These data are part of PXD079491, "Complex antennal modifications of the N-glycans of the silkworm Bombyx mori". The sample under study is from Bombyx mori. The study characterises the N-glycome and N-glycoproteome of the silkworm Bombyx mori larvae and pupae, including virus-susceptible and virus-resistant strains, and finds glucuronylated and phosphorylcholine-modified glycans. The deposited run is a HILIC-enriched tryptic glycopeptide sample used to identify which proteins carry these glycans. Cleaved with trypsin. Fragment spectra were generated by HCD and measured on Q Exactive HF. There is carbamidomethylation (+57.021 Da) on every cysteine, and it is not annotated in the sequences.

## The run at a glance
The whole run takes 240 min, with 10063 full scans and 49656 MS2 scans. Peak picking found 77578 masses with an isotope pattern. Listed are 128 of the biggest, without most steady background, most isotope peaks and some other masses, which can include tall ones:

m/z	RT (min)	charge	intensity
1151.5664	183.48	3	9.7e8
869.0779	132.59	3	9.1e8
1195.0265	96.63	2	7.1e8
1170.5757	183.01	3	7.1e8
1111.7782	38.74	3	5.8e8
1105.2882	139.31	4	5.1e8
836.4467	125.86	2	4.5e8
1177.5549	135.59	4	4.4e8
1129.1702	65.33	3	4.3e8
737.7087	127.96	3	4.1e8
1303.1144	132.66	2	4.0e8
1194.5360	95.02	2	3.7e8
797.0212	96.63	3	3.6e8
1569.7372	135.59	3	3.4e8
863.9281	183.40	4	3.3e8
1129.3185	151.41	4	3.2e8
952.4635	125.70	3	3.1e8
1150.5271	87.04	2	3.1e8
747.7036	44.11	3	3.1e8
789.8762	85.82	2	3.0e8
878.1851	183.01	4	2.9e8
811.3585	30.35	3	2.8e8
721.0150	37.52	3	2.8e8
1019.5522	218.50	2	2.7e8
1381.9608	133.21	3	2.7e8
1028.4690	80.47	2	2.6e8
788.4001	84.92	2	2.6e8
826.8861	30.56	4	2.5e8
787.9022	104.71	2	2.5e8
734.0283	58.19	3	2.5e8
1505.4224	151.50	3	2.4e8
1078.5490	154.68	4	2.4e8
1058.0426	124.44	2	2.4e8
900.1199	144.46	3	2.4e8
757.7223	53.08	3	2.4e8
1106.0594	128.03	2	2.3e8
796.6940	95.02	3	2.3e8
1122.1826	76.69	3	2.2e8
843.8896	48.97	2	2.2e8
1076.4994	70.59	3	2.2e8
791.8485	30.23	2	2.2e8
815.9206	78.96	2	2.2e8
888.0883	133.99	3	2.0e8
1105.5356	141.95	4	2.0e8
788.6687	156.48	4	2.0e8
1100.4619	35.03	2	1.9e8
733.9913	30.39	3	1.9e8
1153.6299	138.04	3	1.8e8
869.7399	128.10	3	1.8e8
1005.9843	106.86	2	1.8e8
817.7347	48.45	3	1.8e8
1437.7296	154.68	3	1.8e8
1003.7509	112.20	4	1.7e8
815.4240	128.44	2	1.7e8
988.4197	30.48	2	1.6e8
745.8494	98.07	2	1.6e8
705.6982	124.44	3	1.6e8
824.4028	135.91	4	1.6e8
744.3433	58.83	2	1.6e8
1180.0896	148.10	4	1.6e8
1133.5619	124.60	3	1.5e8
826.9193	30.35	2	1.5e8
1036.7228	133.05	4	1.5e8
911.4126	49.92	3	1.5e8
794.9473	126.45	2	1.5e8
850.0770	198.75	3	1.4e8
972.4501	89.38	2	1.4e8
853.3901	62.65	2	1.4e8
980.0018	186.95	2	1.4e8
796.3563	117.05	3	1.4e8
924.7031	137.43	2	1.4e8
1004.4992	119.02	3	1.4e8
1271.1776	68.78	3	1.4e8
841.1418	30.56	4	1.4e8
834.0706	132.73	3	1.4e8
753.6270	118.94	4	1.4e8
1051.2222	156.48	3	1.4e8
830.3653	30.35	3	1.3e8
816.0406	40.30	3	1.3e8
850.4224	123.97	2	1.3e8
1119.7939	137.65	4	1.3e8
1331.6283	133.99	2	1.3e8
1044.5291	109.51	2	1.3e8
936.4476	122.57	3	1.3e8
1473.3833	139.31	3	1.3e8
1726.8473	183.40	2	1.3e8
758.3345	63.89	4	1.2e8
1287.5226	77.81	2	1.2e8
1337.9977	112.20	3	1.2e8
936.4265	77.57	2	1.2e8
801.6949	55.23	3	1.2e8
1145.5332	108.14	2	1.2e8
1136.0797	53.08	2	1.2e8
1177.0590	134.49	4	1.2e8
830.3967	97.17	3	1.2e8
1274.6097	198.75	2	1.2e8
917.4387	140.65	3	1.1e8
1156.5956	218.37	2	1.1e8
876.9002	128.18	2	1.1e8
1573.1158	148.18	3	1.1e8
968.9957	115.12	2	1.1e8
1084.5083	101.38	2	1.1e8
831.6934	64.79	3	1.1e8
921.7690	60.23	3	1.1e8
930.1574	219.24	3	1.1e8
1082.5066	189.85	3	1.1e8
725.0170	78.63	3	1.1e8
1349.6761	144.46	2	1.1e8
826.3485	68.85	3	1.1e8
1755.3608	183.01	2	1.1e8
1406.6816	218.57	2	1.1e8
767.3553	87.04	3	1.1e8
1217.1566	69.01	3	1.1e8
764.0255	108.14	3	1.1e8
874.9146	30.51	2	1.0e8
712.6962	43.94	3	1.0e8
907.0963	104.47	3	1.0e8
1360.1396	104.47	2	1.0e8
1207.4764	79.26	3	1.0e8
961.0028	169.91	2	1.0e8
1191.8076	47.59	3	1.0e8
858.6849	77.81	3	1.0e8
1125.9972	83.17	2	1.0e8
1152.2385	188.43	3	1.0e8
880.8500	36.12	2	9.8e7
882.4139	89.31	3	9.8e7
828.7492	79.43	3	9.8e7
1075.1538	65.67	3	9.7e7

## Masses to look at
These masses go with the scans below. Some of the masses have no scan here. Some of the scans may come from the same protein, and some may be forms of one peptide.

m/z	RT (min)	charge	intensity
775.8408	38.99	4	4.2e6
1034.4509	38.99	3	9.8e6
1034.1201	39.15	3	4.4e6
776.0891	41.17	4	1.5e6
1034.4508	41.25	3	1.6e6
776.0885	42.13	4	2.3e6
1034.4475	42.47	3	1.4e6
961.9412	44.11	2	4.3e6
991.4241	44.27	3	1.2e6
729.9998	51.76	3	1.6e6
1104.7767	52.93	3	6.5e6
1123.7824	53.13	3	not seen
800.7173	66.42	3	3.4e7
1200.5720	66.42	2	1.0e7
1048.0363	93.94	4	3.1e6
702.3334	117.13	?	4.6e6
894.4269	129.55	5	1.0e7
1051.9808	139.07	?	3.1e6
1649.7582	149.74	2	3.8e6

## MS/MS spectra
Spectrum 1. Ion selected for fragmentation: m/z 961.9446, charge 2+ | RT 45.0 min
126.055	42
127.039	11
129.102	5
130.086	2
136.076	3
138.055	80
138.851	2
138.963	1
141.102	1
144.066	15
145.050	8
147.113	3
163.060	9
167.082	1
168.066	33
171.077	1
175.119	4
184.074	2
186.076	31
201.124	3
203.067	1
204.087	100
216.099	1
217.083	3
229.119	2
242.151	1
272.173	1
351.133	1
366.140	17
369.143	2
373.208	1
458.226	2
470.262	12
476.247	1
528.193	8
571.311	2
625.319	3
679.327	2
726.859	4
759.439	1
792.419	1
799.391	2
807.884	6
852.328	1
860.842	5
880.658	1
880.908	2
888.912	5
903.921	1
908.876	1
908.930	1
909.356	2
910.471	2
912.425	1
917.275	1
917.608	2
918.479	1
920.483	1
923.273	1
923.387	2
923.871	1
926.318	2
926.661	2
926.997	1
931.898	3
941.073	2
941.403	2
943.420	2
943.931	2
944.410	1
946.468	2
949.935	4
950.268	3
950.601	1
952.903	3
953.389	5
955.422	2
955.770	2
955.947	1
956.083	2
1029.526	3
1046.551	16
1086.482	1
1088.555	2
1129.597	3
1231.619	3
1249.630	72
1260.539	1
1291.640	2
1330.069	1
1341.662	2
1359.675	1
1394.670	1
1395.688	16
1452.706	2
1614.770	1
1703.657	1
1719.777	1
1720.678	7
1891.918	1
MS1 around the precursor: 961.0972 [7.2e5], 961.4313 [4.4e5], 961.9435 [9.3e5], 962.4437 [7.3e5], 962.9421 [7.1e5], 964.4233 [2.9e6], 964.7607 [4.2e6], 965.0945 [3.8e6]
ID: SEIQIN(HexNAc2Hex2Fuc1)NTK
Confidence: 0.90
Fragment ions: 147.113: y1, 476.247: y4, 217.083: b2, 458.226: b4, 571.311: b5, 799.391: b7, 129.102: y1-H2O, 130.086: y1-NH3, 138.055: ox HexNAc fragment, 144.066: ox HexNAc fragment, 168.066: ox HexNAc-2H2O, 186.076: ox HexNAc-H2O, 204.087: ox HexNAc, 366.140: ox HexHexNAc, 528.193: ox Hex2HexNAc, 625.319: Y1^2, 726.859: Y2^2, 807.884: Y3^2, 888.912: Y4^2, 1046.551: Y0, 1249.630: Y1, 1395.688: Y1+Fuc, 1452.706: Y2, 1614.770: Y3, 216.099: NT internal, 242.151: IQ internal

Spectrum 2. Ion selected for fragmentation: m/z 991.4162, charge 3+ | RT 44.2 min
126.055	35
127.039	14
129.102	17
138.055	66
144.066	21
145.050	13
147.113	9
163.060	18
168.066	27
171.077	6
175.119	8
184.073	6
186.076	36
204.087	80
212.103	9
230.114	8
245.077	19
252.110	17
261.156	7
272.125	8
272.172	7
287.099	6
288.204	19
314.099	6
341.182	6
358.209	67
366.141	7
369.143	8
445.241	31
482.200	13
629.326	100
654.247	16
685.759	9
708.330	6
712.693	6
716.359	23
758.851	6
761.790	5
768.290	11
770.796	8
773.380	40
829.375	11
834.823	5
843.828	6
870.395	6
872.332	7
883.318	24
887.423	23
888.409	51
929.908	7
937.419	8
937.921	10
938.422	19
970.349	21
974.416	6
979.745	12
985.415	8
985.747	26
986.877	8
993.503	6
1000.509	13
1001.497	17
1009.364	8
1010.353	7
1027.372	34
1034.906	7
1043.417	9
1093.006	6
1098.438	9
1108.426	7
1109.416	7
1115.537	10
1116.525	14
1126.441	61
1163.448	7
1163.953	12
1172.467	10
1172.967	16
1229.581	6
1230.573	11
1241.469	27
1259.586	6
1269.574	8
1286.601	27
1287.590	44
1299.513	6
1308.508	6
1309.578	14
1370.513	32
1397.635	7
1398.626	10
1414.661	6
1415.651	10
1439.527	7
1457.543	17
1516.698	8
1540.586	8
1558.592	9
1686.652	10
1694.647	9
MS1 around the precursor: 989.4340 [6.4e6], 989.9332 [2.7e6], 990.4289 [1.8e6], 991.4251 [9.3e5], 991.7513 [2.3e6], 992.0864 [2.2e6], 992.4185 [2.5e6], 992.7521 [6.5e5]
ID: HNTEGDNDSGVDESTQGNDLNGSPSSPNK
Confidence: 0.99
Fragment ions: 147.113: y1, 261.156: y2, 358.209: y3, 445.241: y4, 629.326: y6, 716.359: y7, 773.380: y8, 887.423: y9, 1000.509: y10, 1115.537: y11, 1229.581: y12, 1286.601: y13, 1414.661: y14, 252.110: b2, 482.200: b4, 654.247: b6, 768.290: b7, 883.318: b8, 970.349: b9, 1027.372: b10, 1126.441: b11, 1241.469: b12, 1370.513: b13, 685.759: b13^2, 1457.543: b14, 1558.592: b15, 1686.652: b16, 843.828: b16^2, 872.332: b17^2, 986.877: b19^2, 1043.417: b20^2, 1172.467: b23^2, 129.102: y1-H2O, 341.182: y3-NH3, 870.395: y9-NH3, 1269.574: y13-NH3, 1397.635: y14-NH3, 1009.364: b10-H2O, 1010.353: b10-NH3, 1108.426: b11-H2O, 1109.416: b11-NH3, 1439.527: b14-H2O, 1540.586: b15-H2O, 770.796: b15-H2O^2, 834.823: b16-H2O^2, 1034.906: b20-NH3^2, 1163.953: b23-NH3^2, 1299.513: b26-NH3^2, 985.415: precursor-H2O^3, 985.747: precursor-NH3^3, 212.103: PN internal, 230.114: TQ internal, 245.077: DE internal, 272.125: GVD internal, 287.099: GDN internal, 1172.967: b23^2+i

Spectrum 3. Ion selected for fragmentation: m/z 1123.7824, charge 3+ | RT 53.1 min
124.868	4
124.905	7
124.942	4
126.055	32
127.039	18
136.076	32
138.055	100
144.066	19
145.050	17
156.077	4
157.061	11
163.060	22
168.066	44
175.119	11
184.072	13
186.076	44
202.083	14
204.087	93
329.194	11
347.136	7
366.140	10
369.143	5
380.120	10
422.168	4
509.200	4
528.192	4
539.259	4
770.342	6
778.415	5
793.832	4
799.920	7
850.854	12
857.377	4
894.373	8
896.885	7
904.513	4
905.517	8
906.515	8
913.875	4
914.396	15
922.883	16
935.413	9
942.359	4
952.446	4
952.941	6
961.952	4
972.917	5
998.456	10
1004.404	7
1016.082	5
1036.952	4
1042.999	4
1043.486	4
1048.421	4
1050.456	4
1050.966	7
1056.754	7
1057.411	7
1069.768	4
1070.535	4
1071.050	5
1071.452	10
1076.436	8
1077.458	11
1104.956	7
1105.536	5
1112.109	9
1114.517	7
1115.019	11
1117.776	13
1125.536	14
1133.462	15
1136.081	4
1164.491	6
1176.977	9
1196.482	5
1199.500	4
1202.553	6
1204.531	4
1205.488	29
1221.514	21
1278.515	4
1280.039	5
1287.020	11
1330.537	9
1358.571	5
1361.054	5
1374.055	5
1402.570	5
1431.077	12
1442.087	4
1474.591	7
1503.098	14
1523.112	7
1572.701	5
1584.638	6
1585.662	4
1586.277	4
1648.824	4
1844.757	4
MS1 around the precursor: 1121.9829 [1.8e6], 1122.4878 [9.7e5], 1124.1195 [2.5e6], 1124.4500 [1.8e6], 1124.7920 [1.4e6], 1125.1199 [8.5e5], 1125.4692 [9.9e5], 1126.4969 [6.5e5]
ID: unidentified

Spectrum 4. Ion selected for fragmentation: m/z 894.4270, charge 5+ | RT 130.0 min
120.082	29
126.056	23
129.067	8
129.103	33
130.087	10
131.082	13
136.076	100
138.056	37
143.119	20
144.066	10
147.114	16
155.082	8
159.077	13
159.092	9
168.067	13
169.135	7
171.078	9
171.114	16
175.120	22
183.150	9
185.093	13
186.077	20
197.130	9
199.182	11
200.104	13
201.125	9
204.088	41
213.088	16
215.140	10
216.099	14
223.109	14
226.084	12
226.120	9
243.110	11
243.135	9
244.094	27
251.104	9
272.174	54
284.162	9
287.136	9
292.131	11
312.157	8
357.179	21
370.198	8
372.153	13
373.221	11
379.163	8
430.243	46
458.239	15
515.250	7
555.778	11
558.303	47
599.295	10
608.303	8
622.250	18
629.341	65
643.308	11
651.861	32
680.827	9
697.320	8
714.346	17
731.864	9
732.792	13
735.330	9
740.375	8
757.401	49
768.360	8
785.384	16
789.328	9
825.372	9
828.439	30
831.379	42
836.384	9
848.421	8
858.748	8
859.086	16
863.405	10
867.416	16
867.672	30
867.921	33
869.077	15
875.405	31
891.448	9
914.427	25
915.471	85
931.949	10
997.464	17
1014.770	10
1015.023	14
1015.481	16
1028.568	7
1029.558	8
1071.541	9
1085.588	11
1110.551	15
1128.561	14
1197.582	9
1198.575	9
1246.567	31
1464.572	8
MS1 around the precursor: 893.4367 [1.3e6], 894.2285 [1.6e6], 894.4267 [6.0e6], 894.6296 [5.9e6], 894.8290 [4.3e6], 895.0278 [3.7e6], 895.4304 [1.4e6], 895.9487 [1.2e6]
ID: no peptide assigned

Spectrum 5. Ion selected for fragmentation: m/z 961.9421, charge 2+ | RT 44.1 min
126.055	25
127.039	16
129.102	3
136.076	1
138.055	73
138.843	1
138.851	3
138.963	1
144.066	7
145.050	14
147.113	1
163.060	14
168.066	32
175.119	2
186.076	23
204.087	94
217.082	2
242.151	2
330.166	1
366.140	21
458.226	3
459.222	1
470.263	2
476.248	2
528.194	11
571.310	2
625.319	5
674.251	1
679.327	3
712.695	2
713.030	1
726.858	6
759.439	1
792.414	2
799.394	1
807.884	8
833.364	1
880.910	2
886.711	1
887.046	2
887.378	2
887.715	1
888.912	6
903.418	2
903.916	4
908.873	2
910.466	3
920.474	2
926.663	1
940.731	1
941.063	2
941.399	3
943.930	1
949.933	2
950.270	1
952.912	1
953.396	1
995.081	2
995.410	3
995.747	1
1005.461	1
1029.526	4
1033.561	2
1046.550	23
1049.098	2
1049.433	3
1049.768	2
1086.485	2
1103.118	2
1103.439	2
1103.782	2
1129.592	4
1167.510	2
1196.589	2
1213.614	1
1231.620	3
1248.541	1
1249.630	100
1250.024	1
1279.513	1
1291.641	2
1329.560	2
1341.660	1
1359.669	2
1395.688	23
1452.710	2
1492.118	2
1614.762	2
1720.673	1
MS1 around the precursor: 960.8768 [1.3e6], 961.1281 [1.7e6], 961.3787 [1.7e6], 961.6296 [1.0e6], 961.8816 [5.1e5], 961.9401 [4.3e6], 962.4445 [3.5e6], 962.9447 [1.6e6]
ID: SEIQIN(HexNAc2Hex2Fuc1)NTK
Confidence: 0.90
Fragment ions: 147.113: y1, 476.248: y4, 217.082: b2, 330.166: b3, 458.226: b4, 571.310: b5, 799.394: b7, 129.102: y1-H2O, 459.222: y4-NH3, 138.055: ox HexNAc fragment, 144.066: ox HexNAc fragment, 168.066: ox HexNAc-2H2O, 186.076: ox HexNAc-H2O, 204.087: ox HexNAc, 366.140: ox HexHexNAc, 528.194: ox Hex2HexNAc, 625.319: Y1^2, 726.858: Y2^2, 807.884: Y3^2, 888.912: Y4^2, 1046.550: Y0, 1249.630: Y1, 1395.688: Y1+Fuc, 1452.710: Y2, 1614.762: Y3, 242.151: IQ internal

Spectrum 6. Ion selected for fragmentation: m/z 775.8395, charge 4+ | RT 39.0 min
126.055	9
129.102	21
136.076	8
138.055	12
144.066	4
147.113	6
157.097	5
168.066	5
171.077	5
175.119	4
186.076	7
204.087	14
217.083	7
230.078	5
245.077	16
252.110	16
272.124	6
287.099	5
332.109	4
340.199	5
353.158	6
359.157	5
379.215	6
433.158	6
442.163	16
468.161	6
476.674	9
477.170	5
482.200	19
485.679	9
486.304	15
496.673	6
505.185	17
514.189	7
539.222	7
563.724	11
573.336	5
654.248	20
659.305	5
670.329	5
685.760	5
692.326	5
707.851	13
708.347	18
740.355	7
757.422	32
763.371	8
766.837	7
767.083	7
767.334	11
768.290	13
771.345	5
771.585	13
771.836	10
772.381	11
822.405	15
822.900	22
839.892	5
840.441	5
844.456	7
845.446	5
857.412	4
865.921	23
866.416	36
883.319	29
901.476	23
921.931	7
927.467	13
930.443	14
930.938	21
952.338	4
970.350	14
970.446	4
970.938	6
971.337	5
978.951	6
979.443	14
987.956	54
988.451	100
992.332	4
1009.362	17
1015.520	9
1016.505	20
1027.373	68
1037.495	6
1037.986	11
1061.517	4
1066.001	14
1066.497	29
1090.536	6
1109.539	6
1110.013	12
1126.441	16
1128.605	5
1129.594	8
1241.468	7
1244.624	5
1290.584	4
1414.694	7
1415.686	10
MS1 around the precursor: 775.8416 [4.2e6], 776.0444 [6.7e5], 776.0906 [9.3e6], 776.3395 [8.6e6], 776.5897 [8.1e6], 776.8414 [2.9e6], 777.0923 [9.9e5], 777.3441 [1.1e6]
Compared with scan 2, the neutral mass is about 128.10 Da heavier. Recurring here: scan 2's b7, b8, b9, b10, b11, b12, b13^2 and y1. Shifted by that mass: scan 2's y3 to 486.304 (y4 here), y4 to 573.336 (y5 here), y6 to 757.422 (y7 here), y7 to 844.456 (y8 here), y8 to 901.476 (y9 here).
ID: HNTEGDNDSGVDESTQGNDLNGSPSSPNKK
Confidence: 0.99
Fragment ions: 147.113: y1, 486.304: y4, 573.336: y5, 757.422: y7, 379.215: y7^2, 844.456: y8, 901.476: y9, 1015.520: y10, 1128.605: y11, 1414.694: y14, 707.851: y14^2, 822.405: y16^2, 865.921: y17^2, 930.443: y18^2, 987.956: y19^2, 1037.495: y20^2, 1066.001: y21^2, 252.110: b2, 353.158: b3, 482.200: b4, 539.222: b5, 654.248: b6, 768.290: b7, 883.319: b8, 442.163: b8^2, 970.350: b9, 485.679: b9^2, 1027.373: b10, 514.189: b10^2, 1126.441: b11, 563.724: b11^2, 1241.468: b12, 685.760: b13^2, 129.102: y1-H2O, 670.329: y13-H2O^2, 763.371: y15-NH3^2, 857.412: y17-NH3^2, 921.931: y18-NH3^2, 978.951: y19-H2O^2, 979.443: y19-NH3^2, 433.158: b8-H2O^2, 952.338: b9-H2O, 476.674: b9-H2O^2, 477.170: b9-NH3^2, 1009.362: b10-H2O, 505.185: b10-H2O^2, 771.585: precursor-NH3^4, 157.097: GV internal, 217.083: ES internal, 230.078: DN internal, 245.077: DE internal, 272.124: GVD internal, 287.099: GDN internal, 332.109: DES internal, 340.199: PNK internal, 359.157: DSGV internal, 708.347: y14^2+i, 771.836: precursor-NH3^4+i, 822.900: y16^2+i, 866.416: y17^2+i, 930.938: y18^2+i, 988.451: y19^2+i, 1066.497: y21^2+i, 1415.686: y14+i

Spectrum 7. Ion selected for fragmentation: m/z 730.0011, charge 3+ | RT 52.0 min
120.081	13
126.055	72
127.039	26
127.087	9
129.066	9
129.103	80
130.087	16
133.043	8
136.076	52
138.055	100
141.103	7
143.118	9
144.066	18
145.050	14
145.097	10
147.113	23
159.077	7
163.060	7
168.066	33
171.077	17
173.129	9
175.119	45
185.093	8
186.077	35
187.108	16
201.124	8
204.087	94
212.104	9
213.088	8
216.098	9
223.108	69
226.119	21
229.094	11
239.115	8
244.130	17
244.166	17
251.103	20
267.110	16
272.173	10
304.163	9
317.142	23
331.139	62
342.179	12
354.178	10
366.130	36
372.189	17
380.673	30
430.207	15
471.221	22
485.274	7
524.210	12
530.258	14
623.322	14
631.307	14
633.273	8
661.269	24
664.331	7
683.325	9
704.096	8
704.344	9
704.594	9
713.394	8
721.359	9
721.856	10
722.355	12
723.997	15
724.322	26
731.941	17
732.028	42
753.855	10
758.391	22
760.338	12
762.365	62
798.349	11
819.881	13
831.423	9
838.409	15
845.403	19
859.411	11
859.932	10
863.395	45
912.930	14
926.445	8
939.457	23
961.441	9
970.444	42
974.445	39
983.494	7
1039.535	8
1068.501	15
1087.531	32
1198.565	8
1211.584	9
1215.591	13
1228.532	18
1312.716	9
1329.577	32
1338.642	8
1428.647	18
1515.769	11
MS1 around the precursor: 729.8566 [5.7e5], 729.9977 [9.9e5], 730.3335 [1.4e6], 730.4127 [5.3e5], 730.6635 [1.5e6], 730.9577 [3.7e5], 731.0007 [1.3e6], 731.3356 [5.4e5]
ID: HEAEGHVVTCETNTGEVYR
Confidence: 0.99
Fragment ions: 175.119: y1, 623.322: y5, 838.409: y7, 939.457: y8, 1068.501: y9, 1228.532: y10, 1329.577: y11, 1428.647: y12, 961.441: y17^2, 267.110: b2, 524.210: b5, 661.269: b6, 331.139: b6^2, 760.338: b7, 380.673: b7^2, 859.411: b8, 430.207: b8^2, 239.115: a2, 633.273: a6, 723.997: precursor-H2O^3, 724.322: precursor-NH3^3, 133.043: immonium C(cam), 136.076: immonium Y

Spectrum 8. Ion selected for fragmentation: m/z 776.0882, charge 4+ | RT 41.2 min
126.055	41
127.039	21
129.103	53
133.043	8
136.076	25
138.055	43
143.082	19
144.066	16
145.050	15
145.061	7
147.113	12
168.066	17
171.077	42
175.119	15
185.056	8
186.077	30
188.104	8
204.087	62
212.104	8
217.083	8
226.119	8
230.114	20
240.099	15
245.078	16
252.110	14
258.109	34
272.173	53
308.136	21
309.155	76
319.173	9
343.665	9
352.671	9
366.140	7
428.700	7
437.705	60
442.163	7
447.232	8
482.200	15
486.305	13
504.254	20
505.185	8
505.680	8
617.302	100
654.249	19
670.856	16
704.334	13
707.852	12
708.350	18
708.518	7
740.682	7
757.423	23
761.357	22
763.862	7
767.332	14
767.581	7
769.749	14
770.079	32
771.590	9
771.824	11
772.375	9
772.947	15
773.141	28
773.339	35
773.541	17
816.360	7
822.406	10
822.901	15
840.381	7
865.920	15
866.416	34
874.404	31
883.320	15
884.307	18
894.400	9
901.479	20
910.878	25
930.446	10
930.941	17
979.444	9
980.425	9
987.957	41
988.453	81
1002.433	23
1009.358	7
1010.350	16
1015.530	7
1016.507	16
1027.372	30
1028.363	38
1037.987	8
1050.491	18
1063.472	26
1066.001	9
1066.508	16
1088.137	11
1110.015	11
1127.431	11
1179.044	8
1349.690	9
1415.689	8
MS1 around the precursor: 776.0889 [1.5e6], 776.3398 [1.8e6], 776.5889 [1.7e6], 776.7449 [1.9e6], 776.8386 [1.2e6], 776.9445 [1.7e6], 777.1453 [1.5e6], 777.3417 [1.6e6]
Compared with scan 6, this peptide measures about 0.99 Da heavier. The peaks in common include that scan's b6, b8, b8^2, b10, y1, y4, y7 and y9. Moved by the same mass, divided by the ion's charge: that scan's y10 to 1016.507, y14 to 1415.689, y14^2 to 708.350, y16^2 to 822.901, y17^2 to 866.416.
ID: HNTEGDNDSGVDESTQGNDLN(deam)GSPSSPNKK
Confidence: 0.90
Other candidates: HNTEGDNDSGVDESTQGN(deam)DLNGSPSSPNKK (0.05)
The peaks do not settle the modification site.
Fragment ions, taking the likeliest candidate: 147.113: y1, 486.305: y4, 757.423: y7, 901.479: y9, 1016.507: y10, 1415.689: y14, 708.350: y14^2, 772.375: y15^2, 822.901: y16^2, 866.416: y17^2, 930.941: y18^2, 988.453: y19^2, 1037.987: y20^2, 1066.508: y21^2, 1110.015: y22^2, 252.110: b2, 482.200: b4, 654.249: b6, 883.320: b8, 442.163: b8^2, 1027.372: b10, 129.103: y1-H2O, 763.862: y15-NH3^2, 979.444: y19-H2O^2, 1009.358: b10-H2O, 1010.350: b10-NH3, 505.185: b10-H2O^2, 505.680: b10-NH3^2, 771.590: precursor-H2O^4, 771.824: precursor-NH3^4

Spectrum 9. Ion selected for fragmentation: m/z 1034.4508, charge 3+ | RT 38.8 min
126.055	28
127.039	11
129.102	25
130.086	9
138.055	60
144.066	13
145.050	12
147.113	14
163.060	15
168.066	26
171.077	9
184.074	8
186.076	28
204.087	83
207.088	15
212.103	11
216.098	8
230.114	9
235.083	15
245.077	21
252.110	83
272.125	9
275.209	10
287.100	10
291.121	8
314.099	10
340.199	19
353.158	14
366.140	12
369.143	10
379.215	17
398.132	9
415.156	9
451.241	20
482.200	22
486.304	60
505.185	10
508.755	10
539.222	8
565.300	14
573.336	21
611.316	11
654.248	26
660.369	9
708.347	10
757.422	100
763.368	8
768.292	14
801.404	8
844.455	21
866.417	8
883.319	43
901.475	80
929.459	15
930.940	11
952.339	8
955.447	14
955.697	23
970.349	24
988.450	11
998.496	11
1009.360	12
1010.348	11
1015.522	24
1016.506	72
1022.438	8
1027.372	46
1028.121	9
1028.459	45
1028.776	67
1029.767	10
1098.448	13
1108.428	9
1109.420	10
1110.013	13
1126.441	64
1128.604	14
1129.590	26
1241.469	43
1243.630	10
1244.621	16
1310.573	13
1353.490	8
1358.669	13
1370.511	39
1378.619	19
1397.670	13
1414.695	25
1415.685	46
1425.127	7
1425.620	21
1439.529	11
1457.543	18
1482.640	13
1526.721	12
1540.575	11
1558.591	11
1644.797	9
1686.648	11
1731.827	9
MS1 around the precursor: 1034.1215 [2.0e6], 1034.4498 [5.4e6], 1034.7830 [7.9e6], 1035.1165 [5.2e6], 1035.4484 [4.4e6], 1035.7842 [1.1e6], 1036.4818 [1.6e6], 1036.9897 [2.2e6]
The same neutral mass as scan 8, at another charge, but 2 min earlier. Recurring here: scan 8's y9, y10, y14, y14^2, y17^2, y18^2, y19^2 and y22^2.
ID: HNTEGDNDSGVDESTQGNDLN(deam)GSPSSPNKK
Confidence: 0.95
Fragment ions: 147.113: y1, 275.209: y2, 486.304: y4, 573.336: y5, 660.369: y6, 757.422: y7, 379.215: y7^2, 844.455: y8, 901.475: y9, 451.241: y9^2, 1016.506: y10, 508.755: y10^2, 1129.590: y11, 565.300: y11^2, 1244.621: y12, 1358.669: y13, 1415.685: y14, 708.347: y14^2, 1644.797: y16, 1731.827: y17, 866.417: y17^2, 930.940: y18^2, 988.450: y19^2, 1110.013: y22^2, 1310.573: y26^2, 1425.620: y28^2, 1482.640: y29^2, 252.110: b2, 353.158: b3, 482.200: b4, 539.222: b5, 654.248: b6, 768.292: b7, 883.319: b8, 970.349: b9, 1027.372: b10, 1126.441: b11, 1241.469: b12, 1370.511: b13, 1457.543: b14, 1558.591: b15, 1686.648: b16, 129.102: y1-H2O, 130.086: y1-NH3, 998.496: y10-H2O, 1397.670: y14-H2O, 1526.721: y15-NH3, 763.368: y15-H2O^2, 235.083: b2-NH3, 952.339: b9-H2O, 1009.360: b10-H2O, 1010.348: b10-NH3, 505.185: b10-H2O^2, 1108.428: b11-H2O, 1109.420: b11-NH3, 1353.490: b13-NH3, 1439.529: b14-H2O, 1540.575: b15-H2O, 1098.448: a11, 1028.776: precursor-NH3^3, 212.103: PN internal, 216.098: NT internal, 230.114: TQ internal, 245.077: DE internal, 272.125: GVD internal, 287.100: GDN internal, 340.199: PNK internal, 415.156: QGND internal, 611.316: PSSPNK internal

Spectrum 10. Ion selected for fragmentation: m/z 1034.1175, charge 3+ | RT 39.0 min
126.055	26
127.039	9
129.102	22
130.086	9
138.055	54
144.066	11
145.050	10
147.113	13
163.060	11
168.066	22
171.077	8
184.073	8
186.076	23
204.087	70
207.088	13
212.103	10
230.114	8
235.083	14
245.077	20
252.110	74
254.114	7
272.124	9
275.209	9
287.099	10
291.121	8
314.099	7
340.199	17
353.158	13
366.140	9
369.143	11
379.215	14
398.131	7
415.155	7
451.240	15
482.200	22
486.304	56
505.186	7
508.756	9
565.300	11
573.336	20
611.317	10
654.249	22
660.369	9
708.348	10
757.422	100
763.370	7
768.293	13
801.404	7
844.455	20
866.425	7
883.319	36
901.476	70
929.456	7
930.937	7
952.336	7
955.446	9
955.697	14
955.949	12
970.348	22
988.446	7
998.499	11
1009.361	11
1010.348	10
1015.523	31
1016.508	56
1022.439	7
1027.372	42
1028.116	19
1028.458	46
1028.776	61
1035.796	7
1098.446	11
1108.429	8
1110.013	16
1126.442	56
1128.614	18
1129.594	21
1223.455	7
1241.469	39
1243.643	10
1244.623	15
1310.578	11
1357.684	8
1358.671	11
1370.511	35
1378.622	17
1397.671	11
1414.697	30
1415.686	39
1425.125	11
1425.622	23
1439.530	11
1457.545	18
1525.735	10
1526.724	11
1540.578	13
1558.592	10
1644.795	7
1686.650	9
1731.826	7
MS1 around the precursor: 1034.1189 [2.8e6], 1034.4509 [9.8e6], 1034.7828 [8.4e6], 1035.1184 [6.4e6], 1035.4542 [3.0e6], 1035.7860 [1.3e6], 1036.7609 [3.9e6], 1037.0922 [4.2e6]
The same neutral mass as scan 6, in a different charge state and at about the same time. Shared peaks include that scan's y4, y5, y7, y7^2, y8, y9, y10 and y14.
ID: HNTEGDNDSGVDESTQGNDLNGSPSSPNKK
Confidence: 0.99
Fragment ions: 147.113: y1, 275.209: y2, 486.304: y4, 573.336: y5, 660.369: y6, 757.422: y7, 379.215: y7^2, 844.455: y8, 901.476: y9, 451.240: y9^2, 1015.523: y10, 1357.684: y13, 1414.697: y14, 1425.125: y28^2, 252.110: b2, 353.158: b3, 482.200: b4, 654.249: b6, 768.293: b7, 883.319: b8, 970.348: b9, 1027.372: b10, 1126.442: b11, 1241.469: b12, 1370.511: b13, 1457.545: b14, 1558.592: b15, 1686.650: b16, 129.102: y1-H2O, 130.086: y1-NH3, 998.499: y10-NH3, 1397.671: y14-NH3, 1525.735: y15-NH3, 763.370: y15-NH3^2, 235.083: b2-NH3, 952.336: b9-H2O, 1009.361: b10-H2O, 1010.348: b10-NH3, 505.186: b10-H2O^2, 1108.429: b11-H2O, 1223.455: b12-H2O, 1439.530: b14-H2O, 1540.578: b15-H2O, 1098.446: a11, 1028.116: precursor-H2O^3, 212.103: PN internal, 230.114: TQ internal, 245.077: DE internal, 272.124: GVD internal, 287.099: GDN internal, 340.199: PNK internal, 415.155: QGND internal, 611.317: PSSPNK internal, 1028.458: precursor-H2O^3+i, 1425.622: y28^2+i

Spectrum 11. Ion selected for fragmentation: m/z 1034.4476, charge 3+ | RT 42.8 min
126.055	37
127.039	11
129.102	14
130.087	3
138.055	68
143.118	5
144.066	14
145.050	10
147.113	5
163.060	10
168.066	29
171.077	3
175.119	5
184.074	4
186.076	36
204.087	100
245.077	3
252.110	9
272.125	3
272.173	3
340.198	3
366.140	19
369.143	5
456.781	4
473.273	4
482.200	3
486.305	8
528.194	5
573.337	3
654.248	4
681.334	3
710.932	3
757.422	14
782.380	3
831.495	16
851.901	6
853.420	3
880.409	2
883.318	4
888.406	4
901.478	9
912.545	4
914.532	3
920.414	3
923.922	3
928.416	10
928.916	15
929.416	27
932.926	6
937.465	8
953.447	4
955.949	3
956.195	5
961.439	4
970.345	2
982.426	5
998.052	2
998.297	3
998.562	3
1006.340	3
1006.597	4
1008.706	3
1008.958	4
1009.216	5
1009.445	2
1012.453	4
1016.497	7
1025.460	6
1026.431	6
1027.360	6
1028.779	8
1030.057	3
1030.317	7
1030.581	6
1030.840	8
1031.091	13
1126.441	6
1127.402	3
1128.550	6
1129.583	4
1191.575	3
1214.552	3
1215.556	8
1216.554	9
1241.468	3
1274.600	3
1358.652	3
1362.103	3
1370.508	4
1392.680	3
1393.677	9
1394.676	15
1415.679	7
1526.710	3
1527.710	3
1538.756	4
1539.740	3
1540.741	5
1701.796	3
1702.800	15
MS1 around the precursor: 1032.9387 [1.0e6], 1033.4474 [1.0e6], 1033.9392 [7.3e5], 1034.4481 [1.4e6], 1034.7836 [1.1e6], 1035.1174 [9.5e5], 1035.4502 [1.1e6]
The same neutral mass as scan 8, at another charge, but 2 min later. Recurring here: scan 8's b6, b8, y1, y4, y7, y9, y10 and y14.
ID: HNTEGDNDSGVDESTQGNDLN(deam)GSPSSPNKK
Confidence: 0.90
Fragment ions: 147.113: y1, 486.305: y4, 573.337: y5, 757.422: y7, 901.478: y9, 1016.497: y10, 1129.583: y11, 1358.652: y13, 1415.679: y14, 252.110: b2, 482.200: b4, 654.248: b6, 883.318: b8, 970.345: b9, 1126.441: b11, 1241.468: b12, 1370.508: b13, 129.102: y1-H2O, 130.087: y1-NH3, 1526.710: y15-NH3, 1028.779: precursor-NH3^3, 1527.710: y15-NH3+i

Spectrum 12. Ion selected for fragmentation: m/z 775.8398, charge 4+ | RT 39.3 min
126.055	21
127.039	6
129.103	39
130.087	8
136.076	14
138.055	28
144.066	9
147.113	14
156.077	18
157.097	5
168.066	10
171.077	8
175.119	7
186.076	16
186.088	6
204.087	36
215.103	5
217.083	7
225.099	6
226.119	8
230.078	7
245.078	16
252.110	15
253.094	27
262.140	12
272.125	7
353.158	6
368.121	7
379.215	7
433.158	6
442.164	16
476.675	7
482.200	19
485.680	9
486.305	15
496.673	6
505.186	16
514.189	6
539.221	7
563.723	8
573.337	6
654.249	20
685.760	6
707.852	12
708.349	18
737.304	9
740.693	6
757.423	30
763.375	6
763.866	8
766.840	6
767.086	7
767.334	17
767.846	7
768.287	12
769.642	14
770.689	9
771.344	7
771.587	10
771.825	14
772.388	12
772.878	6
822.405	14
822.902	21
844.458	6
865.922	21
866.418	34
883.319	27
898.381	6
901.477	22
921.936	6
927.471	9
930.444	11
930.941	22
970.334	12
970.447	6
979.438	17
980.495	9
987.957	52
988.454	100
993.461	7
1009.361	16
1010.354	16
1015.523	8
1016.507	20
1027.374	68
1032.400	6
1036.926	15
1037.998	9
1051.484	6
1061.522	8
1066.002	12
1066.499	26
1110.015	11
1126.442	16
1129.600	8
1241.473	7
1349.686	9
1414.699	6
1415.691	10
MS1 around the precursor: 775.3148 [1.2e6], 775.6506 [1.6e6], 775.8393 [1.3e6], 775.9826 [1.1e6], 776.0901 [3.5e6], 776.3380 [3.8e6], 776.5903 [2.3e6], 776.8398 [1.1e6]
Same neutral mass as scan 10, at another charge and at about the same time. Shared peaks include that scan's y4, y5, y7, y7^2, y8, y9, y10 and y14.
ID: HNTEGDNDSGVDESTQGNDLNGSPSSPNKK
Confidence: 0.99
Fragment ions: 147.113: y1, 486.305: y4, 573.337: y5, 757.423: y7, 379.215: y7^2, 844.458: y8, 901.477: y9, 1015.523: y10, 1414.699: y14, 707.852: y14^2, 822.405: y16^2, 865.922: y17^2, 930.444: y18^2, 987.957: y19^2, 1066.002: y21^2, 252.110: b2, 353.158: b3, 482.200: b4, 539.221: b5, 654.249: b6, 768.287: b7, 883.319: b8, 442.164: b8^2, 485.680: b9^2, 1027.374: b10, 514.189: b10^2, 1126.442: b11, 563.723: b11^2, 1241.473: b12, 685.760: b13^2, 129.103: y1-H2O, 130.087: y1-NH3, 763.375: y15-NH3^2, 921.936: y18-NH3^2, 979.438: y19-NH3^2, 433.158: b8-H2O^2, 476.675: b9-H2O^2, 1009.361: b10-H2O, 1010.354: b10-NH3, 505.186: b10-H2O^2, 771.344: precursor-H2O^4, 771.587: precursor-NH3^4, 157.097: GV internal, 186.088: QG internal, 215.103: VD internal, 217.083: ES internal, 230.078: DN internal, 245.078: DE internal, 272.125: GVD internal, 708.349: y14^2+i, 822.902: y16^2+i, 866.418: y17^2+i, 930.941: y18^2+i, 988.454: y19^2+i, 1066.499: y21^2+i, 1415.691: y14+i

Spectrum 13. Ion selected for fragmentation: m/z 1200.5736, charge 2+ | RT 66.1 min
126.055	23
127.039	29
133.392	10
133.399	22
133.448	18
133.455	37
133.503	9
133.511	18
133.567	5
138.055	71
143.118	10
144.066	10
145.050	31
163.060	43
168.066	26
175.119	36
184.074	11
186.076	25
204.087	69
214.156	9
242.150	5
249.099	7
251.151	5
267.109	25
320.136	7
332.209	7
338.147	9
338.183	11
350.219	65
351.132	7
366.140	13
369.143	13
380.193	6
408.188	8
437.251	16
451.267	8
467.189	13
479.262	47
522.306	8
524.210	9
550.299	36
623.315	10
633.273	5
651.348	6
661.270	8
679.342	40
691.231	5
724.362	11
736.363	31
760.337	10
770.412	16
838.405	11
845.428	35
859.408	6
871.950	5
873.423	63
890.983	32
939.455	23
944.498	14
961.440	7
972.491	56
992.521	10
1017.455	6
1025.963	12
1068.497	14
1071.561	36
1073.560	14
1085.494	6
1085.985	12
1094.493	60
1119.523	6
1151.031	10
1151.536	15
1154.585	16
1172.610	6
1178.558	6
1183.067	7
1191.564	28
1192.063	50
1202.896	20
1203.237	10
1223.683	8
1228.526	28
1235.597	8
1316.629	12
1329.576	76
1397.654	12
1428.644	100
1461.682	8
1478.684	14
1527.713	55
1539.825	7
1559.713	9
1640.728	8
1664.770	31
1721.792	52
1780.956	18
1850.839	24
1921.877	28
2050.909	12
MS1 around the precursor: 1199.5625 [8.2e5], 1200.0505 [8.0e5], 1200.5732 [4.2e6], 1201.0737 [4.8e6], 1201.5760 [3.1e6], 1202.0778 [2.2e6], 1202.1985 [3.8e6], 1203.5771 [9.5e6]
Relative to scan 7, the neutral mass is about 212.15 Da heavier. Recurring here: scan 7's y5, y7, y8, y9, y10, y11, y12 and y17^2. Moved by the same mass: that scan's b2 to 479.262 (b4 here), b5 to 736.363 (b7 here), b6 to 873.423 (b8 here), b7 to 972.491 (b9 here), b8 to 1071.561 (b10 here).
ID: VLHEAEGHVVTCETNTGEVYR
Confidence: 0.99
Fragment ions: 175.119: y1, 338.183: y2, 437.251: y3, 623.315: y5, 724.362: y6, 838.405: y7, 939.455: y8, 1068.497: y9, 1228.526: y10, 1329.576: y11, 1428.644: y12, 1527.713: y13, 1664.770: y14, 1721.792: y15, 1850.839: y16, 1921.877: y17, 961.440: y17^2, 2050.909: y18, 1025.963: y18^2, 1094.493: y19^2, 1151.031: y20^2, 350.219: b3, 479.262: b4, 550.299: b5, 679.342: b6, 736.363: b7, 873.423: b8, 972.491: b9, 1071.561: b10, 1172.610: b11, 1461.682: b13, 1017.455: y18-NH3^2, 1085.494: y19-H2O^2, 1085.985: y19-NH3^2, 332.209: b3-H2O, 451.267: a4, 522.306: a5, 651.348: a6, 845.428: a8, 944.498: a9, 1191.564: precursor-H2O^2, 1192.063: precursor-NH3^2, 249.099: HE-H2O internal, 251.151: LH internal, 267.109: HE internal, 320.136: HEA-H2O internal, 338.147: HEA internal, 380.193: LHE internal, 467.189: HEAE internal, 1151.536: y20^2+i

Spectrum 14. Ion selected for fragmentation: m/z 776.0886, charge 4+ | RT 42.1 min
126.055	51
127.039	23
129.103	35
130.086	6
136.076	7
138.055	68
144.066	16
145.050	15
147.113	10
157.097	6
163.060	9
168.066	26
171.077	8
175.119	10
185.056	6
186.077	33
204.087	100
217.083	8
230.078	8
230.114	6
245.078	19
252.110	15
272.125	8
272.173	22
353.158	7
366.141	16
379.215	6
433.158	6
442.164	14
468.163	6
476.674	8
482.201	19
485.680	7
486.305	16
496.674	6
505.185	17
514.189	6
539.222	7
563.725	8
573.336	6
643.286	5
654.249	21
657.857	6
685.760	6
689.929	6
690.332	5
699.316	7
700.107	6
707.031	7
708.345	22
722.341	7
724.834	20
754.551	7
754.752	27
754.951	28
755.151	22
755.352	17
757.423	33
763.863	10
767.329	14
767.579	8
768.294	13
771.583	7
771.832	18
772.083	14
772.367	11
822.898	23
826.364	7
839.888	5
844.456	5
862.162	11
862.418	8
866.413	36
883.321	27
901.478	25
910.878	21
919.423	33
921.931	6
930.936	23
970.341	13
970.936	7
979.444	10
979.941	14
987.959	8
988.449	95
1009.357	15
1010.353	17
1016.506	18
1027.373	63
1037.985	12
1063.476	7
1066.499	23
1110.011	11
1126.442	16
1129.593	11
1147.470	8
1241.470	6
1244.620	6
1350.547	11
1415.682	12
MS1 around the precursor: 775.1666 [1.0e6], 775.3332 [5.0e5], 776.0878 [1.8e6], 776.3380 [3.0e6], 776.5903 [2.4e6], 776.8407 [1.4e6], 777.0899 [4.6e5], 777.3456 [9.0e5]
The same precursor as scan 8. The peaks in common include scan 8's y15^2, y16^2, y17^2, y18^2, y19^2, y20^2, y21^2 and y22^2.
ID: HNTEGDNDSGVDESTQGNDLN(deam)GSPSSPNKK
Confidence: 0.99
Fragment ions: 147.113: y1, 486.305: y4, 573.336: y5, 757.423: y7, 379.215: y7^2, 844.456: y8, 901.478: y9, 1016.506: y10, 1129.593: y11, 1244.620: y12, 1415.682: y14, 708.345: y14^2, 772.367: y15^2, 822.898: y16^2, 866.413: y17^2, 930.936: y18^2, 988.449: y19^2, 1037.985: y20^2, 1066.499: y21^2, 1110.011: y22^2, 252.110: b2, 353.158: b3, 482.201: b4, 539.222: b5, 654.249: b6, 768.294: b7, 883.321: b8, 442.164: b8^2, 485.680: b9^2, 1027.373: b10, 514.189: b10^2, 1126.442: b11, 563.725: b11^2, 1241.470: b12, 685.760: b13^2, 129.103: y1-H2O, 130.086: y1-NH3, 763.863: y15-NH3^2, 921.931: y18-H2O^2, 979.444: y19-H2O^2, 979.941: y19-NH3^2, 433.158: b8-H2O^2, 476.674: b9-H2O^2, 1009.357: b10-H2O, 1010.353: b10-NH3, 505.185: b10-H2O^2, 771.583: precursor-H2O^4, 771.832: precursor-NH3^4, 157.097: GV internal, 217.083: ES internal, 230.078: DN internal, 230.114: TQ internal, 245.078: DE internal, 272.125: GVD internal, 772.083: precursor-NH3^4+i

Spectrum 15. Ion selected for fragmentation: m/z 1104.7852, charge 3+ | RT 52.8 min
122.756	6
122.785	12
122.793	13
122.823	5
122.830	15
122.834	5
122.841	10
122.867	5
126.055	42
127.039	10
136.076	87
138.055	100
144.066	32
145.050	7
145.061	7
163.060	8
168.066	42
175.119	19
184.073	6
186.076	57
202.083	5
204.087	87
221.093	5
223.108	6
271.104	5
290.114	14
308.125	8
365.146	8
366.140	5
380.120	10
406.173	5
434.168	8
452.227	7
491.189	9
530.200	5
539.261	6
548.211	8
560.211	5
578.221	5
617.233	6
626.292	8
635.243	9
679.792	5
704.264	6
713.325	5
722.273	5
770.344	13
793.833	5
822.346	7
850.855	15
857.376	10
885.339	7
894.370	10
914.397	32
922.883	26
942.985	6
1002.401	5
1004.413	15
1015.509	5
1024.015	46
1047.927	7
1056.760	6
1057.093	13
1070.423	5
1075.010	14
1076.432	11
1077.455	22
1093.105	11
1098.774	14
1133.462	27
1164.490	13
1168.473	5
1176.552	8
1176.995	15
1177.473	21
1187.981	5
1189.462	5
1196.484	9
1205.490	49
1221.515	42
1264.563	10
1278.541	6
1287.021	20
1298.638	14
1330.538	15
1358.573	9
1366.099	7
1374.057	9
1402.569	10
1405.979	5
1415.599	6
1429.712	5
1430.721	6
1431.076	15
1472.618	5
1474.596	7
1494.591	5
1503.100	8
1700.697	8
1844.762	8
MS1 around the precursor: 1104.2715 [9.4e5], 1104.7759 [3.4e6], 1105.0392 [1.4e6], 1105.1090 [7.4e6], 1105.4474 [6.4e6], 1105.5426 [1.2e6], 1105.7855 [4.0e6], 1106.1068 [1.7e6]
ID: GSYGSGGSSYGSGGGSYGSGGGGGGHGSYGSGSSSGGYR
Confidence: 0.99
Fragment ions: 175.119: y1, 452.227: y4, 539.261: y5, 626.292: y6, 713.325: y7, 770.344: y8, 857.376: y9, 914.397: y10, 1077.455: y11, 1164.490: y12, 1221.515: y13, 1358.573: y14, 679.792: y14^2, 1415.599: y15, 1472.618: y16, 793.833: y18^2, 822.346: y19^2, 1700.697: y20, 850.855: y20^2, 894.370: y21^2, 1844.762: y22, 922.883: y22^2, 1004.413: y23^2, 1047.927: y24^2, 1076.432: y25^2, 1133.462: y27^2, 1205.490: y29^2, 1287.021: y30^2, 1330.538: y31^2, 1374.057: y32^2, 1402.569: y33^2, 1474.596: y35^2, 1503.100: y36^2, 1002.401: y36^3, 1056.760: y37^3, 145.061: b2, 308.125: b3, 365.146: b4, 1168.473: y28-NH3^2, 1196.484: y29-H2O^2, 1494.591: y36-NH3^2, 290.114: b3-H2O, 434.168: b5-H2O, 491.189: b6-H2O, 548.211: b7-H2O, 635.243: b8-H2O, 722.273: b9-H2O, 885.339: b10-H2O, 1098.774: precursor-H2O^3, 184.073: GSG-H2O internal, 202.083: GSG internal, 221.093: YG internal, 136.076: immonium Y, 1057.093: y37^3+i

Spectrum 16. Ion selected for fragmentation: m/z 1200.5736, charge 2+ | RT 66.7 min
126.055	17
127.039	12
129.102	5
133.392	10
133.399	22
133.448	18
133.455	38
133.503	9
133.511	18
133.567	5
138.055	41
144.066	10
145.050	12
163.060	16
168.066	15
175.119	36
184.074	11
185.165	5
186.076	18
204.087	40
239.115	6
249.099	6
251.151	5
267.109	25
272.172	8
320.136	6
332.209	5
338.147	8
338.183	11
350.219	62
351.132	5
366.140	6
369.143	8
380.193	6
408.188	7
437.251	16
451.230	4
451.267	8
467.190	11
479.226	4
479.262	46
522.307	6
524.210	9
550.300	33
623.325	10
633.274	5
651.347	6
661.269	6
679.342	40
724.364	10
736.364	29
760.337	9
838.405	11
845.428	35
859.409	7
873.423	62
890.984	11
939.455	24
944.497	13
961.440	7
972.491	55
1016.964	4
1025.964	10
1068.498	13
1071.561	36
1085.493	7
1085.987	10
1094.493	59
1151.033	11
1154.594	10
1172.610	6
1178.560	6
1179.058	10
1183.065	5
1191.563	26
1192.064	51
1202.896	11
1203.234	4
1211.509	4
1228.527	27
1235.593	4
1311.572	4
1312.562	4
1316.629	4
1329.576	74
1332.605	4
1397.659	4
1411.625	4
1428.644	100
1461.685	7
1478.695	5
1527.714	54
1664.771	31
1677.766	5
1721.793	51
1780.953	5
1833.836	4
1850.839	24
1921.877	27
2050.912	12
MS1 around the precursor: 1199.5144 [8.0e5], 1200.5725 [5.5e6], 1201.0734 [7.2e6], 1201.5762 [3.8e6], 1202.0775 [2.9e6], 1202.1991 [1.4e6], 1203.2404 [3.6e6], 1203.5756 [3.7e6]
Same precursor as scan 13. Recurring here: scan 13's y15, y16, y17, y17^2, y18, y18^2, y19^2 and y20^2.
ID: VLHEAEGHVVTCETNTGEVYR
Confidence: 0.99
Fragment ions: 175.119: y1, 338.183: y2, 437.251: y3, 724.364: y6, 838.405: y7, 939.455: y8, 1068.498: y9, 1228.527: y10, 1329.576: y11, 1428.644: y12, 1527.714: y13, 1664.771: y14, 1721.793: y15, 1850.839: y16, 1921.877: y17, 961.440: y17^2, 2050.912: y18, 1025.964: y18^2, 1094.493: y19^2, 1151.033: y20^2, 350.219: b3, 479.262: b4, 550.300: b5, 679.342: b6, 736.364: b7, 873.423: b8, 972.491: b9, 1071.561: b10, 1172.610: b11, 1461.685: b13, 1211.509: y10-NH3, 1311.572: y11-H2O, 1312.562: y11-NH3, 1411.625: y12-NH3, 1016.964: y18-H2O^2, 1085.493: y19-H2O^2, 1085.987: y19-NH3^2, 332.209: b3-H2O, 1154.594: b11-H2O, 185.165: a2, 451.267: a4, 522.307: a5, 651.347: a6, 845.428: a8, 944.497: a9, 1191.563: precursor-H2O^2, 1192.064: precursor-NH3^2, 239.115: HE-CO internal, 249.099: HE-H2O internal, 251.151: LH internal, 267.109: HE internal, 320.136: HEA-H2O internal, 338.147: HEA internal, 380.193: LHE internal, 451.230: LHEA internal, 467.190: HEAE internal

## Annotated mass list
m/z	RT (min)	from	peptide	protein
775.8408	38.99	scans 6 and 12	HNTEGDNDSGVDESTQGNDLNGSPSSPNKK	Microtubule-associated protein (A0A8R2LV32)
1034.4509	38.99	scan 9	HNTEGDNDSGVDESTQGNDLN(deam)GSPSSPNKK	Microtubule-associated protein (A0A8R2LV32)
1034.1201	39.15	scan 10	HNTEGDNDSGVDESTQGNDLNGSPSSPNKK	Microtubule-associated protein (A0A8R2LV32)
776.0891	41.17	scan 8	HNTEGDNDSGVDESTQGNDLN(deam)GSPSSPNKK (site uncertain)	Microtubule-associated protein (A0A8R2LV32)
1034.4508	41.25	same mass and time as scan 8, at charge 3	HNTEGDNDSGVDESTQGNDLN(deam)GSPSSPNKK (site uncertain)	Microtubule-associated protein (A0A8R2LV32)
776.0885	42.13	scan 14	HNTEGDNDSGVDESTQGNDLN(deam)GSPSSPNKK	Microtubule-associated protein (A0A8R2LV32)
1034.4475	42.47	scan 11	HNTEGDNDSGVDESTQGNDLN(deam)GSPSSPNKK	Microtubule-associated protein (A0A8R2LV32)
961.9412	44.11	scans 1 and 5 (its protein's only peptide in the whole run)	SEIQIN(HexNAc2Hex2Fuc1)NTK	Uncharacterized protein (A0A8R1WHJ2) (rests on one peptide)
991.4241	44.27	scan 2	HNTEGDNDSGVDESTQGNDLNGSPSSPNK	Microtubule-associated protein (A0A8R2LV32)
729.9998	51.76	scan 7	HEAEGHVVTCETNTGEVYR	Small nuclear ribonucleoprotein Sm D3 (A0A8R2AMT6)
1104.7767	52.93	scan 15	GSYGSGGSSYGSGGGSYGSGGGGGGHGSYGSGSSSGGYR	KRT1 of Homo sapiens (or a close relative), a contaminant
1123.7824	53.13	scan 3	unknown	-
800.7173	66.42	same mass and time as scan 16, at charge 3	VLHEAEGHVVTCETNTGEVYR	Small nuclear ribonucleoprotein Sm D3 (A0A8R2AMT6)
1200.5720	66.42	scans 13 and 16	VLHEAEGHVVTCETNTGEVYR	Small nuclear ribonucleoprotein Sm D3 (A0A8R2AMT6)
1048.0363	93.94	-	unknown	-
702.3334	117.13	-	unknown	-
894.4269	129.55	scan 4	unknown	-
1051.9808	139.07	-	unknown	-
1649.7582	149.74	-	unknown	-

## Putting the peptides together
- Scans 2, 6, 8, 9, 10, 11, 12 and 14: 2 peptides of Microtubule-associated protein (100302034, A0A8R2LV32). These scans cover residues 48-77 of its 271 residues.
- Scans 7, 13 and 16: 2 peptides of Small nuclear ribonucleoprotein Sm D3 (101744663, A0A8R2AMT6). These scans cover residues 9-29 of its 130 residues.